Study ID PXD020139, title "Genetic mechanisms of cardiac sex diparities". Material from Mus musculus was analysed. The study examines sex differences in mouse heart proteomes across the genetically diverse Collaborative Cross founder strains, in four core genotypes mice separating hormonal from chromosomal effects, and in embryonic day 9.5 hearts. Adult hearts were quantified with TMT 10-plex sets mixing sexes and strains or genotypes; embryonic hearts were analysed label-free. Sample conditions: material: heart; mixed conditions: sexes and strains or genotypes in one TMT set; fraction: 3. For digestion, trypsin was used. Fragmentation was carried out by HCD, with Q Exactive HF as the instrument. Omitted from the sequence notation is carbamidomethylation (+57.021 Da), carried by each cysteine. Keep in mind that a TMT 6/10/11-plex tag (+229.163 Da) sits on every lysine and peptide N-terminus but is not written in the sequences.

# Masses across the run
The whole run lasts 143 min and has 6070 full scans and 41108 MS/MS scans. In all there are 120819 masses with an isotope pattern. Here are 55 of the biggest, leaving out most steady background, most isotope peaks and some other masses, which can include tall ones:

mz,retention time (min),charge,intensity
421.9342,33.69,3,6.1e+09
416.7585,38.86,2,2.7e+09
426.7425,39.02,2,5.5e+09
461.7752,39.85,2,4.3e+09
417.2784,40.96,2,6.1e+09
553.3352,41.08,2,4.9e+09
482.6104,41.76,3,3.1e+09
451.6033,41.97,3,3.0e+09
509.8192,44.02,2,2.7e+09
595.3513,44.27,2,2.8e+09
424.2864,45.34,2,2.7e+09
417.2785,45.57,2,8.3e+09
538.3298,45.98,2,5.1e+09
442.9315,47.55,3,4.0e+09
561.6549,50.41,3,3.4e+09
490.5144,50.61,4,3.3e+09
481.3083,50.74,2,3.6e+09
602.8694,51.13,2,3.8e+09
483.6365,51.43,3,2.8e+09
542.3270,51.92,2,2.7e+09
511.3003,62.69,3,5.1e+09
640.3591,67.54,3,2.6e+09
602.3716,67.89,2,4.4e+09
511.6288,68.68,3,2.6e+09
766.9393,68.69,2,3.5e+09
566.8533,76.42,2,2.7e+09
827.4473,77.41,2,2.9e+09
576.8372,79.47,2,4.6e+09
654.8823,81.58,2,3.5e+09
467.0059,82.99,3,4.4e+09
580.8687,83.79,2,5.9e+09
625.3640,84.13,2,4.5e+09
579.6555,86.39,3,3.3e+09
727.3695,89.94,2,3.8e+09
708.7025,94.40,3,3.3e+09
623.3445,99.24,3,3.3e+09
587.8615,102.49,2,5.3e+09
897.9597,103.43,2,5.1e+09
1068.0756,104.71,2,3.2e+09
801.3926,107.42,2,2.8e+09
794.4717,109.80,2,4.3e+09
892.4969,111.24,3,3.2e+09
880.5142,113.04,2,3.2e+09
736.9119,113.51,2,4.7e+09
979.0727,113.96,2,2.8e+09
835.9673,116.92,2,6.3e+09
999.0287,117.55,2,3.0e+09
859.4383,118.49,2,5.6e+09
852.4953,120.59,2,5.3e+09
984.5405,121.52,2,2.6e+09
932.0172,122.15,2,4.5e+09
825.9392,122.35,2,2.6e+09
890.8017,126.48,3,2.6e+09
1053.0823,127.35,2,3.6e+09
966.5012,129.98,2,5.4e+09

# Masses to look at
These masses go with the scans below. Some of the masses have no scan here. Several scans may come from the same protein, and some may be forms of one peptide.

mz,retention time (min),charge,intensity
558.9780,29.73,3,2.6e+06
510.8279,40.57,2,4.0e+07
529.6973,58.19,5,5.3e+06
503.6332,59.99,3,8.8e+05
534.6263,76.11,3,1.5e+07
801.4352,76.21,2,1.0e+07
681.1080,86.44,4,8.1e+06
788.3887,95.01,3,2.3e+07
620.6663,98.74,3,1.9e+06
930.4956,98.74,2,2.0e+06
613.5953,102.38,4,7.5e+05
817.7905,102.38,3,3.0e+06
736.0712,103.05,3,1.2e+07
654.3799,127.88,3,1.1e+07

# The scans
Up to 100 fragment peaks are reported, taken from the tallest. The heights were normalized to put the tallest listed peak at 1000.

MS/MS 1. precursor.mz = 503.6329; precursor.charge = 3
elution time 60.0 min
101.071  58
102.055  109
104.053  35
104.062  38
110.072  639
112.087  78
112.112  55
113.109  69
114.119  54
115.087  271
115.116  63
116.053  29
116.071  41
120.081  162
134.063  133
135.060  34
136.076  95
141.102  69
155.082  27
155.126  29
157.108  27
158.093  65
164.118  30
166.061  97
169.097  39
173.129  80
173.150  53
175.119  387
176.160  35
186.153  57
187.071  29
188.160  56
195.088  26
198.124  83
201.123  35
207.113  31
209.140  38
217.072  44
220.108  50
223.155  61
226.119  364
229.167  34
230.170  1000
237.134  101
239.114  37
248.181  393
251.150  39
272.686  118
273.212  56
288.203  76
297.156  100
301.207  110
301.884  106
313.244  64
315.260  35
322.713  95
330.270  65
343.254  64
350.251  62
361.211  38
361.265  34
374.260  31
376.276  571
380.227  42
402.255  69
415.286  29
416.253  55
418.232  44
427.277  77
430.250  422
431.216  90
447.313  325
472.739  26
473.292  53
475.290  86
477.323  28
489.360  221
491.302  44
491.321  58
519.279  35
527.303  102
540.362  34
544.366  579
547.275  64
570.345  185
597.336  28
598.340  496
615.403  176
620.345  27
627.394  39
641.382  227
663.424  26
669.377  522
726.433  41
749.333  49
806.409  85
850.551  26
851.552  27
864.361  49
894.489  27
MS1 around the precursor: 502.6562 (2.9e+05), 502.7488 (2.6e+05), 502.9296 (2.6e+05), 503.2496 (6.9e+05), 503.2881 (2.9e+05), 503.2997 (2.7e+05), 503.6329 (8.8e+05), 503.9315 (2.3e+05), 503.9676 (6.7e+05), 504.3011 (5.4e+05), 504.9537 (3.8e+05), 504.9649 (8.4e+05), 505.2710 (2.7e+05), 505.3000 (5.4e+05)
Labelled peaks: 101.071 [immonium Q]; 102.055 [immonium E]; 230.170 [cleaved tag]; 272.686 [y3²⁺]; 273.212 [a1]; 297.156 [int(APQ)]; 301.207 [b1]; 376.276 [y1]; 402.255 [a2]; 430.250 [b2]; 447.313 [y2]; 527.303 [b3]; 544.366 [y3]; 570.345 [a4]; 598.340 [b4]; 615.403 [y4]; 641.382 [a5]; 669.377 [b5]; 726.433 [y5-NH3]; 894.489 [b7]
Candidate: AEPAAPQAPAK - firm
Protein: Myosin light chain 6B (Myl6b, Q8CI43)

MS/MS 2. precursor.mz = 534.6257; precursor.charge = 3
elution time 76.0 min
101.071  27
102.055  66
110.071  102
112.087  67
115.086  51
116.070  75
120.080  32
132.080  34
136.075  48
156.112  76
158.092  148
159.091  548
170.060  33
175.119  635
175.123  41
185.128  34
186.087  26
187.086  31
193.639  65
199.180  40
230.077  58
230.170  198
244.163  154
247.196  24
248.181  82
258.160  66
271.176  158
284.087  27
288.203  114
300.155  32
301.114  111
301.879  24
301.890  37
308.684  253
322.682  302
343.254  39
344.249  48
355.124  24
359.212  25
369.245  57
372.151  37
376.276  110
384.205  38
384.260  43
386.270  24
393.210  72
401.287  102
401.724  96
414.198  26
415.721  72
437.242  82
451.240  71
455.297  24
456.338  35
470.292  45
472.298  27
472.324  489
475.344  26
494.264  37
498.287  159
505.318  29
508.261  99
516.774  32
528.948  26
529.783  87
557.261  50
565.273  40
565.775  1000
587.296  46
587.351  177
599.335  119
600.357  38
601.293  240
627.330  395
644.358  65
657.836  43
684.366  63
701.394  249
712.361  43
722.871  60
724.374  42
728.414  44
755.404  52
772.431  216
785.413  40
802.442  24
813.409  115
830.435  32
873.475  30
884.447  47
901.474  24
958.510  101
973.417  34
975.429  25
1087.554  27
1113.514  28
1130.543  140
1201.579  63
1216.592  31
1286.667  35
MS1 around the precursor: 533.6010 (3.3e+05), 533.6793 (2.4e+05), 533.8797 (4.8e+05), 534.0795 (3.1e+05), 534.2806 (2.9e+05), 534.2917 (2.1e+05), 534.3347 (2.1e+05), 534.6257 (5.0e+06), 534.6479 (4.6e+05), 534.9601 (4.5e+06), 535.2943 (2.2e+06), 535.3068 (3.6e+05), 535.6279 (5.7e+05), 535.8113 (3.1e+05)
Labelled peaks: 102.055 [immonium E]; 112.087 [immonium R-NH3]; 158.092 [y1-NH3]; 159.091 [immonium W]; 175.119 [y1]; 185.128 [int(AL)]; 186.087 [int(AN)]; 193.639 [b1²⁺]; 230.077 [int(ND)]; 230.170 [cleaved tag]; 258.160 [b2²⁺]; 271.176 [y2-NH3]; 288.203 [y2]; 300.155 [int(DAL)]; 301.114 [int(AND)]; 322.682 [b3²⁺]; 372.151 [int(ANDA)]; 384.260 [y3-NH3]; 386.270 [b1]; 401.287 [y3]; 414.198 [int(NDAL)]; 415.721 [b4²⁺]; 451.240 [b5²⁺]; 455.297 [y4-NH3]; 472.324 [y4]; 498.287 [b2-NH3]; 508.261 [b6²⁺]; 528.948 [prec-NH3³⁺]; 557.261 [b7-NH3²⁺]; 565.775 [b7²⁺]; 587.351 [y5]; 601.293 [b8²⁺]; 627.330 [b3-NH3]; 644.358 [b3]; 657.836 [b9²⁺]; 684.366 [y6-NH3]; 701.394 [y6]; 755.404 [y7-NH3]; 772.431 [y7]; 802.442 [a4]; 813.409 [b4-NH3]; 830.435 [b4]; 873.475 [a5]; 884.447 [b5-NH3]; 901.474 [b5]; 958.510 [y8]; 1087.554 [y9]; 1113.514 [b7-NH3]; 1130.543 [b7]; 1201.579 [b8]; 1216.592 [y10]
Candidate: REEWANDALLR - firm
Protein: Ecto-ADP-ribosyltransferase 3 (Art3, Q8R2G4)

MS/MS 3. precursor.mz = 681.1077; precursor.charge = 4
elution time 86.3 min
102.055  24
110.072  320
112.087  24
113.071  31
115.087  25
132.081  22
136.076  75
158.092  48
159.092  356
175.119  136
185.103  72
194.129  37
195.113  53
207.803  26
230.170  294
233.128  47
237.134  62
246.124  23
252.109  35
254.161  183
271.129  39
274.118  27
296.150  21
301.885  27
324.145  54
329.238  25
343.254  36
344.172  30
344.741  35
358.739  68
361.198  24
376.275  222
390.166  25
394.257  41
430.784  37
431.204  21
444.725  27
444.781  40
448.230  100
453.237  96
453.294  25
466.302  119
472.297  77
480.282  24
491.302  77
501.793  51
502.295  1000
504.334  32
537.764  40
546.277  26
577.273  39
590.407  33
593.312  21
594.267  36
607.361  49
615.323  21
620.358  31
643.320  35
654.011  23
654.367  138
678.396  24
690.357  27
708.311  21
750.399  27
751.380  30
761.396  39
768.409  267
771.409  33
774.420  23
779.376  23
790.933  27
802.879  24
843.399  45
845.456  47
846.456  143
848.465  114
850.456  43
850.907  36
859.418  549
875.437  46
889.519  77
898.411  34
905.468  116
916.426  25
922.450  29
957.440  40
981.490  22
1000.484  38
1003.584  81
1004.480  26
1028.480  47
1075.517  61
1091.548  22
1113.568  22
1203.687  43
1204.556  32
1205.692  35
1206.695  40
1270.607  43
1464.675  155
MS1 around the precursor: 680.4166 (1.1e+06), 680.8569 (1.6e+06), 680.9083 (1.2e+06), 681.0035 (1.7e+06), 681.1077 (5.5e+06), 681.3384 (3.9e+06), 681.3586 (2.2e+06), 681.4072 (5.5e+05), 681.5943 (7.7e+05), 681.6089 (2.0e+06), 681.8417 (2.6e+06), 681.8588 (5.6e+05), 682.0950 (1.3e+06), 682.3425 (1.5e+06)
Labelled peaks: 102.055 [immonium E]; 112.087 [immonium R-NH3]; 136.076 [immonium Y]; 158.092 [y1-NH3]; 159.092 [immonium W]; 175.119 [y1]; 230.170 [cleaved tag]; 246.124 [int(SW-CO)]; 254.161 [int(PR)]; 274.118 [int(SW)]; 344.172 [y2-NH3]; 358.739 [b2²⁺]; 361.198 [y2]; 390.166 [int(PYE)]; 394.257 [b3²⁺]; 431.204 [y3-NH3]; 444.781 [b4²⁺]; 448.230 [y3]; 502.295 [b5²⁺]; 577.273 [y4]; 594.267 [y10-NH3²⁺]; 620.358 [b7-NH3²⁺]; 643.320 [int(PRPYE)]; 654.011 [b13³⁺]; 690.357 [y5]; 761.396 [y6]; 850.456 [b11-NH3²⁺]; 850.907 [y14-NH3²⁺]; 859.418 [y14²⁺]; 875.437 [y7]; 1003.584 [b5]; 1004.480 [y8]; 1075.517 [y9]; 1204.556 [y10]; 1464.675 [y12]
Candidate: KEATDPRPYEAENAIESWR with an M+1 precursor - firm
Protein: F-actin-capping protein subunit alpha-2 (Capza2, P47754)

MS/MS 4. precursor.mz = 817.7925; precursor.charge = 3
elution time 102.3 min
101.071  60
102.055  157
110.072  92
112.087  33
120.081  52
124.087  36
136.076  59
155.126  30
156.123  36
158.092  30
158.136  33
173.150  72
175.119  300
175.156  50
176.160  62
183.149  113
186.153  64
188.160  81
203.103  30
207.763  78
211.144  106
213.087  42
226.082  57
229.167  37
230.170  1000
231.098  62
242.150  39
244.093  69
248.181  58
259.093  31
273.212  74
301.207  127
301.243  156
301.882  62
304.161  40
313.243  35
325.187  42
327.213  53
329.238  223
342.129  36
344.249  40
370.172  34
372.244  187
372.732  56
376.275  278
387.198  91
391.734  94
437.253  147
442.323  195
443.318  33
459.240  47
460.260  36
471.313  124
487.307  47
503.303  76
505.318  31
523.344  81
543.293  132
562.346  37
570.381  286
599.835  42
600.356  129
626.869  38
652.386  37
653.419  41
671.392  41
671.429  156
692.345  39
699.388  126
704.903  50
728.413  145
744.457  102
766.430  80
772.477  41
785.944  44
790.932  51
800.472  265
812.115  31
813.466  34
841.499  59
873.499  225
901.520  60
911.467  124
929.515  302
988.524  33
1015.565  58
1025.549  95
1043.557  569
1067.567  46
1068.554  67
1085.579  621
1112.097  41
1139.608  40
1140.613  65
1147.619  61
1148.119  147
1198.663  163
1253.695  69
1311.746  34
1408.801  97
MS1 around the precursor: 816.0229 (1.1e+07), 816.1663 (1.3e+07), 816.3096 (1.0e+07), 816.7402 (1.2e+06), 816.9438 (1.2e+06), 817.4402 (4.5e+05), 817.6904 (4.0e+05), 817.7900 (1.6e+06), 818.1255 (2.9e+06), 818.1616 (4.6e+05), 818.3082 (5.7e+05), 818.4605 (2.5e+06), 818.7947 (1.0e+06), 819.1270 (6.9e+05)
Labelled peaks: 101.071 [immonium Q]; 102.055 [immonium E]; 112.087 [immonium R-NH3]; 158.092 [y1-NH3]; 175.119 [y1]; 183.149 [int(PL-CO)]; 203.103 [int(TE-CO)]; 211.144 [int(PL)]; 213.087 [int(PD)]; 226.082 [int(EN-H2O)]; 230.170 [cleaved tag]; 231.098 [int(TE)]; 242.150 [int(LQ)]; 244.093 [int(EN)]; 259.093 [int(EE)]; 301.243 [a1]; 325.187 [int(NPL)]; 329.238 [b1]; 342.129 [int(PDE)]; 370.172 [y3-NH3]; 372.732 [y4²⁺]; 387.198 [y3]; 437.253 [y5²⁺]; 442.323 [b2]; 487.307 [int(EK)]; 543.293 [y7²⁺]; 570.381 [b3]; 599.835 [y8²⁺]; 653.419 [b4-H2O]; 671.429 [b4]; 699.388 [int(PDEK)]; 704.903 [y10²⁺]; 744.457 [y4]; 772.477 [a5]; 800.472 [b5]; 812.115 [prec-NH3³⁺]; 873.499 [y5]; 901.520 [a6]; 911.467 [int(PDEKPD)]; 929.515 [b6]; 988.524 [y6]; 1015.565 [a7]; 1025.549 [b7-H2O]; 1043.557 [b7]; 1067.567 [y7-H2O]; 1068.554 [y7-NH3]; 1085.579 [y7]; 1140.613 [b8]; 1198.663 [y8]; 1253.695 [b9]; 1311.746 [y9]; 1408.801 [y10]
Candidate: VLQTEENPLLPDEKPDR - firm
Protein: Ecto-ADP-ribosyltransferase 3 (Art3, Q8R2G4)

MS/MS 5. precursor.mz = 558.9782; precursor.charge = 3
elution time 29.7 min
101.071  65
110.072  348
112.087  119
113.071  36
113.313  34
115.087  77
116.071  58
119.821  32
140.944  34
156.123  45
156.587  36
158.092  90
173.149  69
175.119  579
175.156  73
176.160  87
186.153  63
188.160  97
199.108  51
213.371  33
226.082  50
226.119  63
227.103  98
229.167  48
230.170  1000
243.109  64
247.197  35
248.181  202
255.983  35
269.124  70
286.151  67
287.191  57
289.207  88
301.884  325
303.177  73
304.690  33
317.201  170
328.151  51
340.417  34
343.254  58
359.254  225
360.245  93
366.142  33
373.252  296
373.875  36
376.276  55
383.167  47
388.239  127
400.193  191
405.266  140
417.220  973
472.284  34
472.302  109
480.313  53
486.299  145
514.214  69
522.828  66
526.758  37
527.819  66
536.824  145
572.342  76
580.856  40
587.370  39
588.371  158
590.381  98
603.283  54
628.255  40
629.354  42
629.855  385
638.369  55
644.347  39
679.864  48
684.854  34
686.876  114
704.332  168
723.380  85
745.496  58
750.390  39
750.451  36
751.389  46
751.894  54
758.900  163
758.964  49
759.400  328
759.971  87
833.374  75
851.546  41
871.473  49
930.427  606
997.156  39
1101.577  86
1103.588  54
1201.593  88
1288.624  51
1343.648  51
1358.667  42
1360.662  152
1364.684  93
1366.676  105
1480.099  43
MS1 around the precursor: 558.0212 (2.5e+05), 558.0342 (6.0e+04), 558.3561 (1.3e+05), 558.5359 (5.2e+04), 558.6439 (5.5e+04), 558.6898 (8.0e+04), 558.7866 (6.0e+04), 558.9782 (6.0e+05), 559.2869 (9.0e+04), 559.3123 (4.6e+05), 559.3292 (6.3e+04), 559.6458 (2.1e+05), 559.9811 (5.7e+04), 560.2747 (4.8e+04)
Labelled peaks: 101.071 [immonium Q]; 112.087 [immonium R-NH3]; 158.092 [y1-NH3]; 175.119 [y1]; 199.108 [int(PE-CO)]; 227.103 [int(PE)]; 230.170 [cleaved tag]; 243.109 [int(NQ)]; 286.151 [y2-NH3]; 289.207 [a1]; 303.177 [y2]; 317.201 [b1]; 328.151 [int(PET)]; 360.245 [a2]; 373.252 [b3²⁺]; 388.239 [b2]; 400.193 [y3-NH3]; 417.220 [y3]; 486.299 [b5²⁺]; 514.214 [int(PETAD)]; 527.819 [b6-H2O²⁺]; 536.824 [b6²⁺]; 572.342 [b7²⁺]; 603.283 [y5]; 628.255 [int(PETADN)]; 629.855 [b8²⁺]; 644.347 [y9²⁺]; 679.864 [y10²⁺]; 686.876 [b9²⁺]; 704.332 [y6]; 745.496 [b3]; 833.374 [y7]; 930.427 [y8]
Candidate: SAKPETADNQR - firm
Protein: Ecto-ADP-ribosyltransferase 3 (Art3, Q8R2G4)

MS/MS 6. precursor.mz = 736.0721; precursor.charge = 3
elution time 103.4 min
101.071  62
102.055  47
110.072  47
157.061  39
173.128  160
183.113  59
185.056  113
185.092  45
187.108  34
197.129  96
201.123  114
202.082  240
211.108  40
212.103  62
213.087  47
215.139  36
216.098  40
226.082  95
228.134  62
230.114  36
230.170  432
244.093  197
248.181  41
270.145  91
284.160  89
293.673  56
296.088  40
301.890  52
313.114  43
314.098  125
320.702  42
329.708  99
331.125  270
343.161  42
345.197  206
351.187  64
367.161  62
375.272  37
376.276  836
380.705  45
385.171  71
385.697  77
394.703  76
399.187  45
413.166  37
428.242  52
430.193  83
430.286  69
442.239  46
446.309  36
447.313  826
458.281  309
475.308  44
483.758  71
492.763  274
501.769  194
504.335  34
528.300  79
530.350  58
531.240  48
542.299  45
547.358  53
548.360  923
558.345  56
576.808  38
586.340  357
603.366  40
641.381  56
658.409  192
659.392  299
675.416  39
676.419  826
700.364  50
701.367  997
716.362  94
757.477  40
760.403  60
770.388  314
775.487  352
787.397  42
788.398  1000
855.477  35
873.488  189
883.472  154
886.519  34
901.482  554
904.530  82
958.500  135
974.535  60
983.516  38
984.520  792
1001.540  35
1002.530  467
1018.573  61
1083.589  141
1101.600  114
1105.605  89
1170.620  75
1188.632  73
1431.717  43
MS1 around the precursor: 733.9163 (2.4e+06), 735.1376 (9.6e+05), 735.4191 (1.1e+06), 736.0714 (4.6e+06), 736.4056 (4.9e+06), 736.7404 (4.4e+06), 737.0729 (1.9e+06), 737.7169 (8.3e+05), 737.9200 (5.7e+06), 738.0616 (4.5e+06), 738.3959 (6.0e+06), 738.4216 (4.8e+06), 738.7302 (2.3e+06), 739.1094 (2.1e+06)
Labelled peaks: 101.071 [immonium Q]; 102.055 [immonium E]; 173.128 [int(SL-CO)]; 183.113 [int(SL-H2O)]; 187.108 [int(VS)]; 197.129 [int(LT-H2O)]; 201.123 [int(SL)]; 202.082 [int(SN)]; 212.103 [int(QT-H2O)]; 215.139 [int(LT)]; 216.098 [int(QD-CO)]; 228.134 [int(VQ)]; 230.114 [int(QT)]; 230.170 [cleaved tag]; 244.093 [int(QD)]; 313.114 [int(QDS-H2O)]; 329.708 [y4-H2O²⁺]; 331.125 [int(QDS)]; 343.161 [int(NEV)]; 345.197 [b1]; 376.276 [y1]; 430.193 [int(VSNE)]; 430.286 [a2]; 447.313 [y2]; 458.281 [b2]; 530.350 [y3-H2O]; 548.360 [y3]; 558.345 [a3]; 586.340 [b3]; 658.409 [y4-H2O]; 659.392 [y4-NH3]; 676.419 [y4]; 701.367 [b4]; 757.477 [y5-H2O]; 760.403 [a5]; 770.388 [b5-H2O]; 775.487 [y5]; 788.398 [b5]; 873.488 [a6]; 883.472 [b6-H2O]; 886.519 [y6-H2O]; 901.482 [b6]; 904.530 [y6]; 974.535 [a7]; 984.520 [b7-H2O]; 1001.540 [y7-NH3]; 1002.530 [b7]; 1018.573 [y7]; 1083.589 [b8-H2O]; 1101.600 [b8]; 1105.605 [y8]; 1170.620 [b9-H2O]; 1188.632 [b9]; 1431.717 [b11]
Candidate: DIQDSLTVSNEVQTAK - firm
Protein: F-actin-capping protein subunit alpha-2 (Capza2, P47754)

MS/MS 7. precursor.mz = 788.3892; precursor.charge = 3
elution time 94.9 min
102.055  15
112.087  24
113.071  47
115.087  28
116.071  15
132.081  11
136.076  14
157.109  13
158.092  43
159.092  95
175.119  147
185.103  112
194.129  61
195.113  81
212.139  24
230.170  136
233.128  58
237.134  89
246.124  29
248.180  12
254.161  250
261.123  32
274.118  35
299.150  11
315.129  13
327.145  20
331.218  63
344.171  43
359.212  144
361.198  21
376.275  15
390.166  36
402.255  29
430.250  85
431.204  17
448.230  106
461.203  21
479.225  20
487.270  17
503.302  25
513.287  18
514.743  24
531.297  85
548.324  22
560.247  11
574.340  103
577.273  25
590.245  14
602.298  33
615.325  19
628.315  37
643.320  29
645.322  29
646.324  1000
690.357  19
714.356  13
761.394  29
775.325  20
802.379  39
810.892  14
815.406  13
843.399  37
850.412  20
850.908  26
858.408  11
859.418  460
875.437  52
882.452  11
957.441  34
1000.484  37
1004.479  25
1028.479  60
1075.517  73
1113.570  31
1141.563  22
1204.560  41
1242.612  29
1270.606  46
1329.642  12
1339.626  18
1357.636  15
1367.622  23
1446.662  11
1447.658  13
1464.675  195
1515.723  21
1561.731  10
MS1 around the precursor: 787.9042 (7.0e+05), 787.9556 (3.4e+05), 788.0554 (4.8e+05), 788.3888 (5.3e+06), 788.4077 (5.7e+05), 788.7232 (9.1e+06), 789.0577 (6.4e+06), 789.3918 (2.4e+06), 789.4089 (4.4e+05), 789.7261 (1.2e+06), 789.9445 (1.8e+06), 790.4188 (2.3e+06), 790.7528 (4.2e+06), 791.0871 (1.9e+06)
Labelled peaks: 102.055 [immonium E]; 112.087 [immonium R-NH3]; 136.076 [immonium Y]; 157.109 [y1-H2O]; 158.092 [y1-NH3]; 159.092 [immonium W]; 175.119 [y1]; 230.170 [cleaved tag]; 233.128 [int(PY-CO)]; 246.124 [int(SW-CO)]; 254.161 [int(PR)]; 261.123 [int(PY)]; 274.118 [int(SW)]; 315.129 [int(AEN)]; 331.218 [a1]; 344.171 [y2-NH3]; 359.212 [b1]; 361.198 [y2]; 390.166 [int(PYE)]; 402.255 [a2]; 430.250 [b2]; 431.204 [y3-NH3]; 448.230 [y3]; 461.203 [int(PYEA)]; 503.302 [a3]; 513.287 [b3-H2O]; 531.297 [b3]; 560.247 [y4-NH3]; 577.273 [y4]; 590.245 [int(PYEAE)]; 628.315 [b4-H2O]; 643.320 [int(PRPYE)]; 646.324 [b4]; 690.357 [y5]; 714.356 [int(PRPYEA)]; 761.394 [y6]; 802.379 [y13-NH3²⁺]; 810.892 [y13²⁺]; 850.412 [y14-H2O²⁺]; 850.908 [y14-NH3²⁺]; 858.408 [y7-NH3]; 859.418 [y14²⁺]; 875.437 [y7]; 882.452 [b6-NH3]; 1004.479 [y8]; 1075.517 [y9]; 1204.560 [y10]; 1367.622 [y11]; 1446.662 [y12-H2O]; 1447.658 [y12-NH3]; 1464.675 [y12]
Candidate: EATDPRPYEAENAIESWR - firm
Protein: F-actin-capping protein subunit alpha-2 (Capza2, P47754)

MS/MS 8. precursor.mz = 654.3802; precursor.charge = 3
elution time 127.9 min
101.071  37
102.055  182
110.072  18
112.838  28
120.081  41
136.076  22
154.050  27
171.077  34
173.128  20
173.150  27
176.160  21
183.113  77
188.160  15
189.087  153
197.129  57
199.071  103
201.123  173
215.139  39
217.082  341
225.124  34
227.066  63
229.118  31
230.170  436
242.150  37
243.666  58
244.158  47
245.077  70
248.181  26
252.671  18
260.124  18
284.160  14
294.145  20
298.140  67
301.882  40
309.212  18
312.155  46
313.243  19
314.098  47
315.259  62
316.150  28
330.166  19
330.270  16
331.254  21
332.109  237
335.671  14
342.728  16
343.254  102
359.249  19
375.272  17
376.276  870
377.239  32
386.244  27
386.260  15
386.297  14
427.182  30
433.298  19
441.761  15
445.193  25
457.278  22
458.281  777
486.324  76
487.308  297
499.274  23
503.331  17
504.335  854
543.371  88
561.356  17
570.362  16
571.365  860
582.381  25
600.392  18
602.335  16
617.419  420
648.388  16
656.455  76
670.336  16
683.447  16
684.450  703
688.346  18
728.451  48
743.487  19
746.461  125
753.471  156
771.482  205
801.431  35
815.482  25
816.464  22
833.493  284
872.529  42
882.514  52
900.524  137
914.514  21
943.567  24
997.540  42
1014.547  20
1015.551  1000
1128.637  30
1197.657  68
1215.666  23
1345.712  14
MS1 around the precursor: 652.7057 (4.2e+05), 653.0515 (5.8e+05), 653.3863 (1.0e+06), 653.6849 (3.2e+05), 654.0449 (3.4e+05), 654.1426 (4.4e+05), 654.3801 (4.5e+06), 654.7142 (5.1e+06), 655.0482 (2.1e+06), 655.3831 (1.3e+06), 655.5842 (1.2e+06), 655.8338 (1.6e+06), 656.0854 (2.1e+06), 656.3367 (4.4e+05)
Labelled peaks: 101.071 [immonium Q]; 102.055 [immonium E]; 173.128 [int(IS-CO)]; 183.113 [int(IS-H2O)]; 189.087 [int(SE-CO)]; 199.071 [int(SE-H2O)]; 201.123 [int(IS)]; 217.082 [int(SE)]; 227.066 [int(ED-H2O)]; 229.118 [int(DI)]; 230.170 [cleaved tag]; 242.150 [int(LQ)]; 244.158 [y2-NH3²⁺]; 245.077 [int(ED)]; 252.671 [y2²⁺]; 298.140 [int(DIS-H2O)]; 309.212 [y3²⁺]; 312.155 [int(ISE-H2O)]; 314.098 [int(SED-H2O)]; 315.259 [a1]; 316.150 [int(DIS)]; 330.166 [int(ISE)]; 332.109 [int(SED)]; 343.254 [b1]; 359.249 [y1-NH3]; 376.276 [y1]; 445.193 [int(ISED)]; 458.281 [b2]; 486.324 [y2-H2O]; 487.308 [y2-NH3]; 504.335 [y2]; 543.371 [a3]; 571.365 [b3]; 600.392 [y3-NH3]; 617.419 [y3]; 656.455 [a4]; 684.450 [b4]; 728.451 [y4-H2O]; 743.487 [a5]; 746.461 [y4]; 753.471 [b5-H2O]; 771.482 [b5]; 801.431 [y12-NH3²⁺]; 815.482 [y5-H2O]; 816.464 [y5-NH3]; 833.493 [y5]; 872.529 [a6]; 882.514 [b6-H2O]; 900.524 [b6]; 997.540 [b7-H2O]; 1015.551 [b7]; 1128.637 [b8]; 1197.657 [b9-H2O]; 1215.666 [b9]
Candidate: LDIISEDISELQK - firm
Protein: Nuclear pore complex protein Nup54 (Nup54, Q8BTS4)

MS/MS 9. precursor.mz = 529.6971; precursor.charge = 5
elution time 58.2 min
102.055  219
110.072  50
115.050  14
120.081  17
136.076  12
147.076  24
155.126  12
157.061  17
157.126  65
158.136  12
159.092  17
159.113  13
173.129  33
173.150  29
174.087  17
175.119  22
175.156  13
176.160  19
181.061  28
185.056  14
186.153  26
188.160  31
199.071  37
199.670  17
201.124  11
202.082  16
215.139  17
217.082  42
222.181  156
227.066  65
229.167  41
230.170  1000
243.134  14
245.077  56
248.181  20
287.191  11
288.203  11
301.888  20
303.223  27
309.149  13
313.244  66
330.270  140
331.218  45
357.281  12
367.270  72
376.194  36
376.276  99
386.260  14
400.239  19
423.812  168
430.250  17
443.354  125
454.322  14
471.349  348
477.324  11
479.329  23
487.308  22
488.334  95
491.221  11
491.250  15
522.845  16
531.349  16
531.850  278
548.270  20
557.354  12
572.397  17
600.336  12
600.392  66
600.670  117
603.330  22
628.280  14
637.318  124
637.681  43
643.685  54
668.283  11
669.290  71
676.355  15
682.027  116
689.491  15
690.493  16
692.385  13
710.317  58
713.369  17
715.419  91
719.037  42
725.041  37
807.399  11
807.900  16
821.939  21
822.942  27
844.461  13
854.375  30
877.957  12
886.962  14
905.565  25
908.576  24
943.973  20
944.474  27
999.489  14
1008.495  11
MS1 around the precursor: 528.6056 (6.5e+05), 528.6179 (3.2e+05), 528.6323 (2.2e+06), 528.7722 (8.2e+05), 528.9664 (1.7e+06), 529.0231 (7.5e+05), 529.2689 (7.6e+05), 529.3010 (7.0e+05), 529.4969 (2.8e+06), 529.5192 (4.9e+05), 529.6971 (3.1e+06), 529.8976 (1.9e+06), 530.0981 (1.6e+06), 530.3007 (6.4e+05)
Labelled peaks: -
Candidate: unknown

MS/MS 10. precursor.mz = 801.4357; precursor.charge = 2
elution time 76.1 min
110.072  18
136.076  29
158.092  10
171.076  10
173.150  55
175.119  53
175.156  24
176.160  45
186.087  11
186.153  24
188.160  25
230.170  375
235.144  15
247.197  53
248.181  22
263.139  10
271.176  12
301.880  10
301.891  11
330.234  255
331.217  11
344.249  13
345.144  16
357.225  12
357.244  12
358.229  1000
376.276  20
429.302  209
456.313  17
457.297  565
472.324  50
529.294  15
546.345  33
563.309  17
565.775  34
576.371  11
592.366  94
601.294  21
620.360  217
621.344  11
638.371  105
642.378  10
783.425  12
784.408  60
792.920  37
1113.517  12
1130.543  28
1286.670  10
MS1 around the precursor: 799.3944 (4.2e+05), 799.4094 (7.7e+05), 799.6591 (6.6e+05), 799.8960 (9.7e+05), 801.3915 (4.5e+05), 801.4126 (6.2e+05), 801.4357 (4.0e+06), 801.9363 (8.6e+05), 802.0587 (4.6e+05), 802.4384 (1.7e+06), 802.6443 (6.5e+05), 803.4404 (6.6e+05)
The same neutral mass as scan 2, at another charge and at about the same time. Recurring here: that scan's b7, b7²⁺, b8²⁺, y1 and y4.
Labelled peaks: 158.092 [y1-NH3]; 175.119 [y1]; 230.170 [cleaved tag]; 271.176 [y2-NH3]; 472.324 [y4]; 565.775 [b7²⁺]; 601.294 [b8²⁺]; 792.920 [prec-NH3²⁺]; 1113.517 [b7-NH3]; 1130.543 [b7]
Candidate: REEWANDALLR - good
Protein: Ecto-ADP-ribosyltransferase 3 (Art3, Q8R2G4)

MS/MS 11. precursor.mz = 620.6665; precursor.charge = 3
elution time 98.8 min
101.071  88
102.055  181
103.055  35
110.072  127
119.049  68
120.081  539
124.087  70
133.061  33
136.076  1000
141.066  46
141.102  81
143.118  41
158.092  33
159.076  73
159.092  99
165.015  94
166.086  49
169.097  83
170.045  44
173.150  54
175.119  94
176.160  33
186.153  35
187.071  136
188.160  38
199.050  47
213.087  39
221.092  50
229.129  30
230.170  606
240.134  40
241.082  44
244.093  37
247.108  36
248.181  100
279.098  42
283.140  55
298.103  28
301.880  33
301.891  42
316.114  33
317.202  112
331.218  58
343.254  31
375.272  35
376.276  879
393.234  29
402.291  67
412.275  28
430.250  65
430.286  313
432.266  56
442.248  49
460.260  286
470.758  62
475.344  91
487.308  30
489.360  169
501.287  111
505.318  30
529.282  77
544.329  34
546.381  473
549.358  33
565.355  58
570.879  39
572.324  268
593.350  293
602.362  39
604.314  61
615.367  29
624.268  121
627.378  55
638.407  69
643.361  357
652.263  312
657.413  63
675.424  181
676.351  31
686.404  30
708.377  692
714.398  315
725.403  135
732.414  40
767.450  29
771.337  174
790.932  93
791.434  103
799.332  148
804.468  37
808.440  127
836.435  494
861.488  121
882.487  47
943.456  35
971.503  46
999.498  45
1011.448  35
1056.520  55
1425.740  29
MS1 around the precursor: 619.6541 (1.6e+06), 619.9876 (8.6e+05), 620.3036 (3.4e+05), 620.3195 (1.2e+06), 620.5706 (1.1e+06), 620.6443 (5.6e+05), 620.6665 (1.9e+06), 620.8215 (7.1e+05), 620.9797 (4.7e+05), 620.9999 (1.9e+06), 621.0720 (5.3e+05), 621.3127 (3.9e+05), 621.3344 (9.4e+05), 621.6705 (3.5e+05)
Labelled peaks: 101.071 [immonium Q]; 102.055 [immonium E]; 136.076 [immonium Y]; 159.076 [int(GE-CO)]; 187.071 [int(GE)]; 221.092 [int(YG)]; 230.170 [cleaved tag]; 244.093 [int(DQ)]; 279.098 [int(YD)]; 298.103 [int(GEE-H2O)]; 316.114 [int(GEE)]; 317.202 [b1]; 376.276 [y1]; 402.291 [a2]; 412.275 [b2-H2O]; 430.286 [b2]; 489.360 [y2]; 546.381 [y3]; 565.355 [a3]; 593.350 [b3]; 657.413 [y4-H2O]; 675.424 [y4]; 708.377 [b4]; 804.468 [y5]; 808.440 [a5]; 836.435 [b5]; 861.488 [y6]; 971.503 [a6]; 999.498 [b6]; 1056.520 [b7]
Candidate: SLYDQYGEEGLK - firm
Protein: DnaJ homolog subfamily B member 5 (Dnajb5, O89114)

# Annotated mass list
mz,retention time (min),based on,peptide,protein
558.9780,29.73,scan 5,SAKPETADNQR,Art3
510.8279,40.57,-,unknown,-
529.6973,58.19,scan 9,unknown,-
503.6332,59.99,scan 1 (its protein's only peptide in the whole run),AEPAAPQAPAK,Myl6b (rests on one peptide)
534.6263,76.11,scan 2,REEWANDALLR,Art3
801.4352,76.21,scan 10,REEWANDALLR,Art3
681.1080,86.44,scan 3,KEATDPRPYEAENAIESWR with an M+1 precursor,Capza2
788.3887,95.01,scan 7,EATDPRPYEAENAIESWR,Capza2
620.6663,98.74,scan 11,SLYDQYGEEGLK,Dnajb5
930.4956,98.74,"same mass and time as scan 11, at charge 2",SLYDQYGEEGLK,Dnajb5
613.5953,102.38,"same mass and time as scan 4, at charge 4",VLQTEENPLLPDEKPDR,Art3
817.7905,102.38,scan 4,VLQTEENPLLPDEKPDR,Art3
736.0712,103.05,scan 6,DIQDSLTVSNEVQTAK,Capza2
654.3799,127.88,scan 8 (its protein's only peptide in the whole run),LDIISEDISELQK,Nup54 (rests on one peptide)

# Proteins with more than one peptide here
- Scans 2, 4, 5 and 10: 3 peptides of Ecto-ADP-ribosyltransferase 3 (Art3, Q8R2G4). These scans cover residues 57-67, 188-198 and 306-322 of its 371 residues.
- Scans 3, 6 and 7: 3 peptides of F-actin-capping protein subunit alpha-2 (Capza2, P47754). These scans cover residues 103-121 and 211-226 of its 286 residues.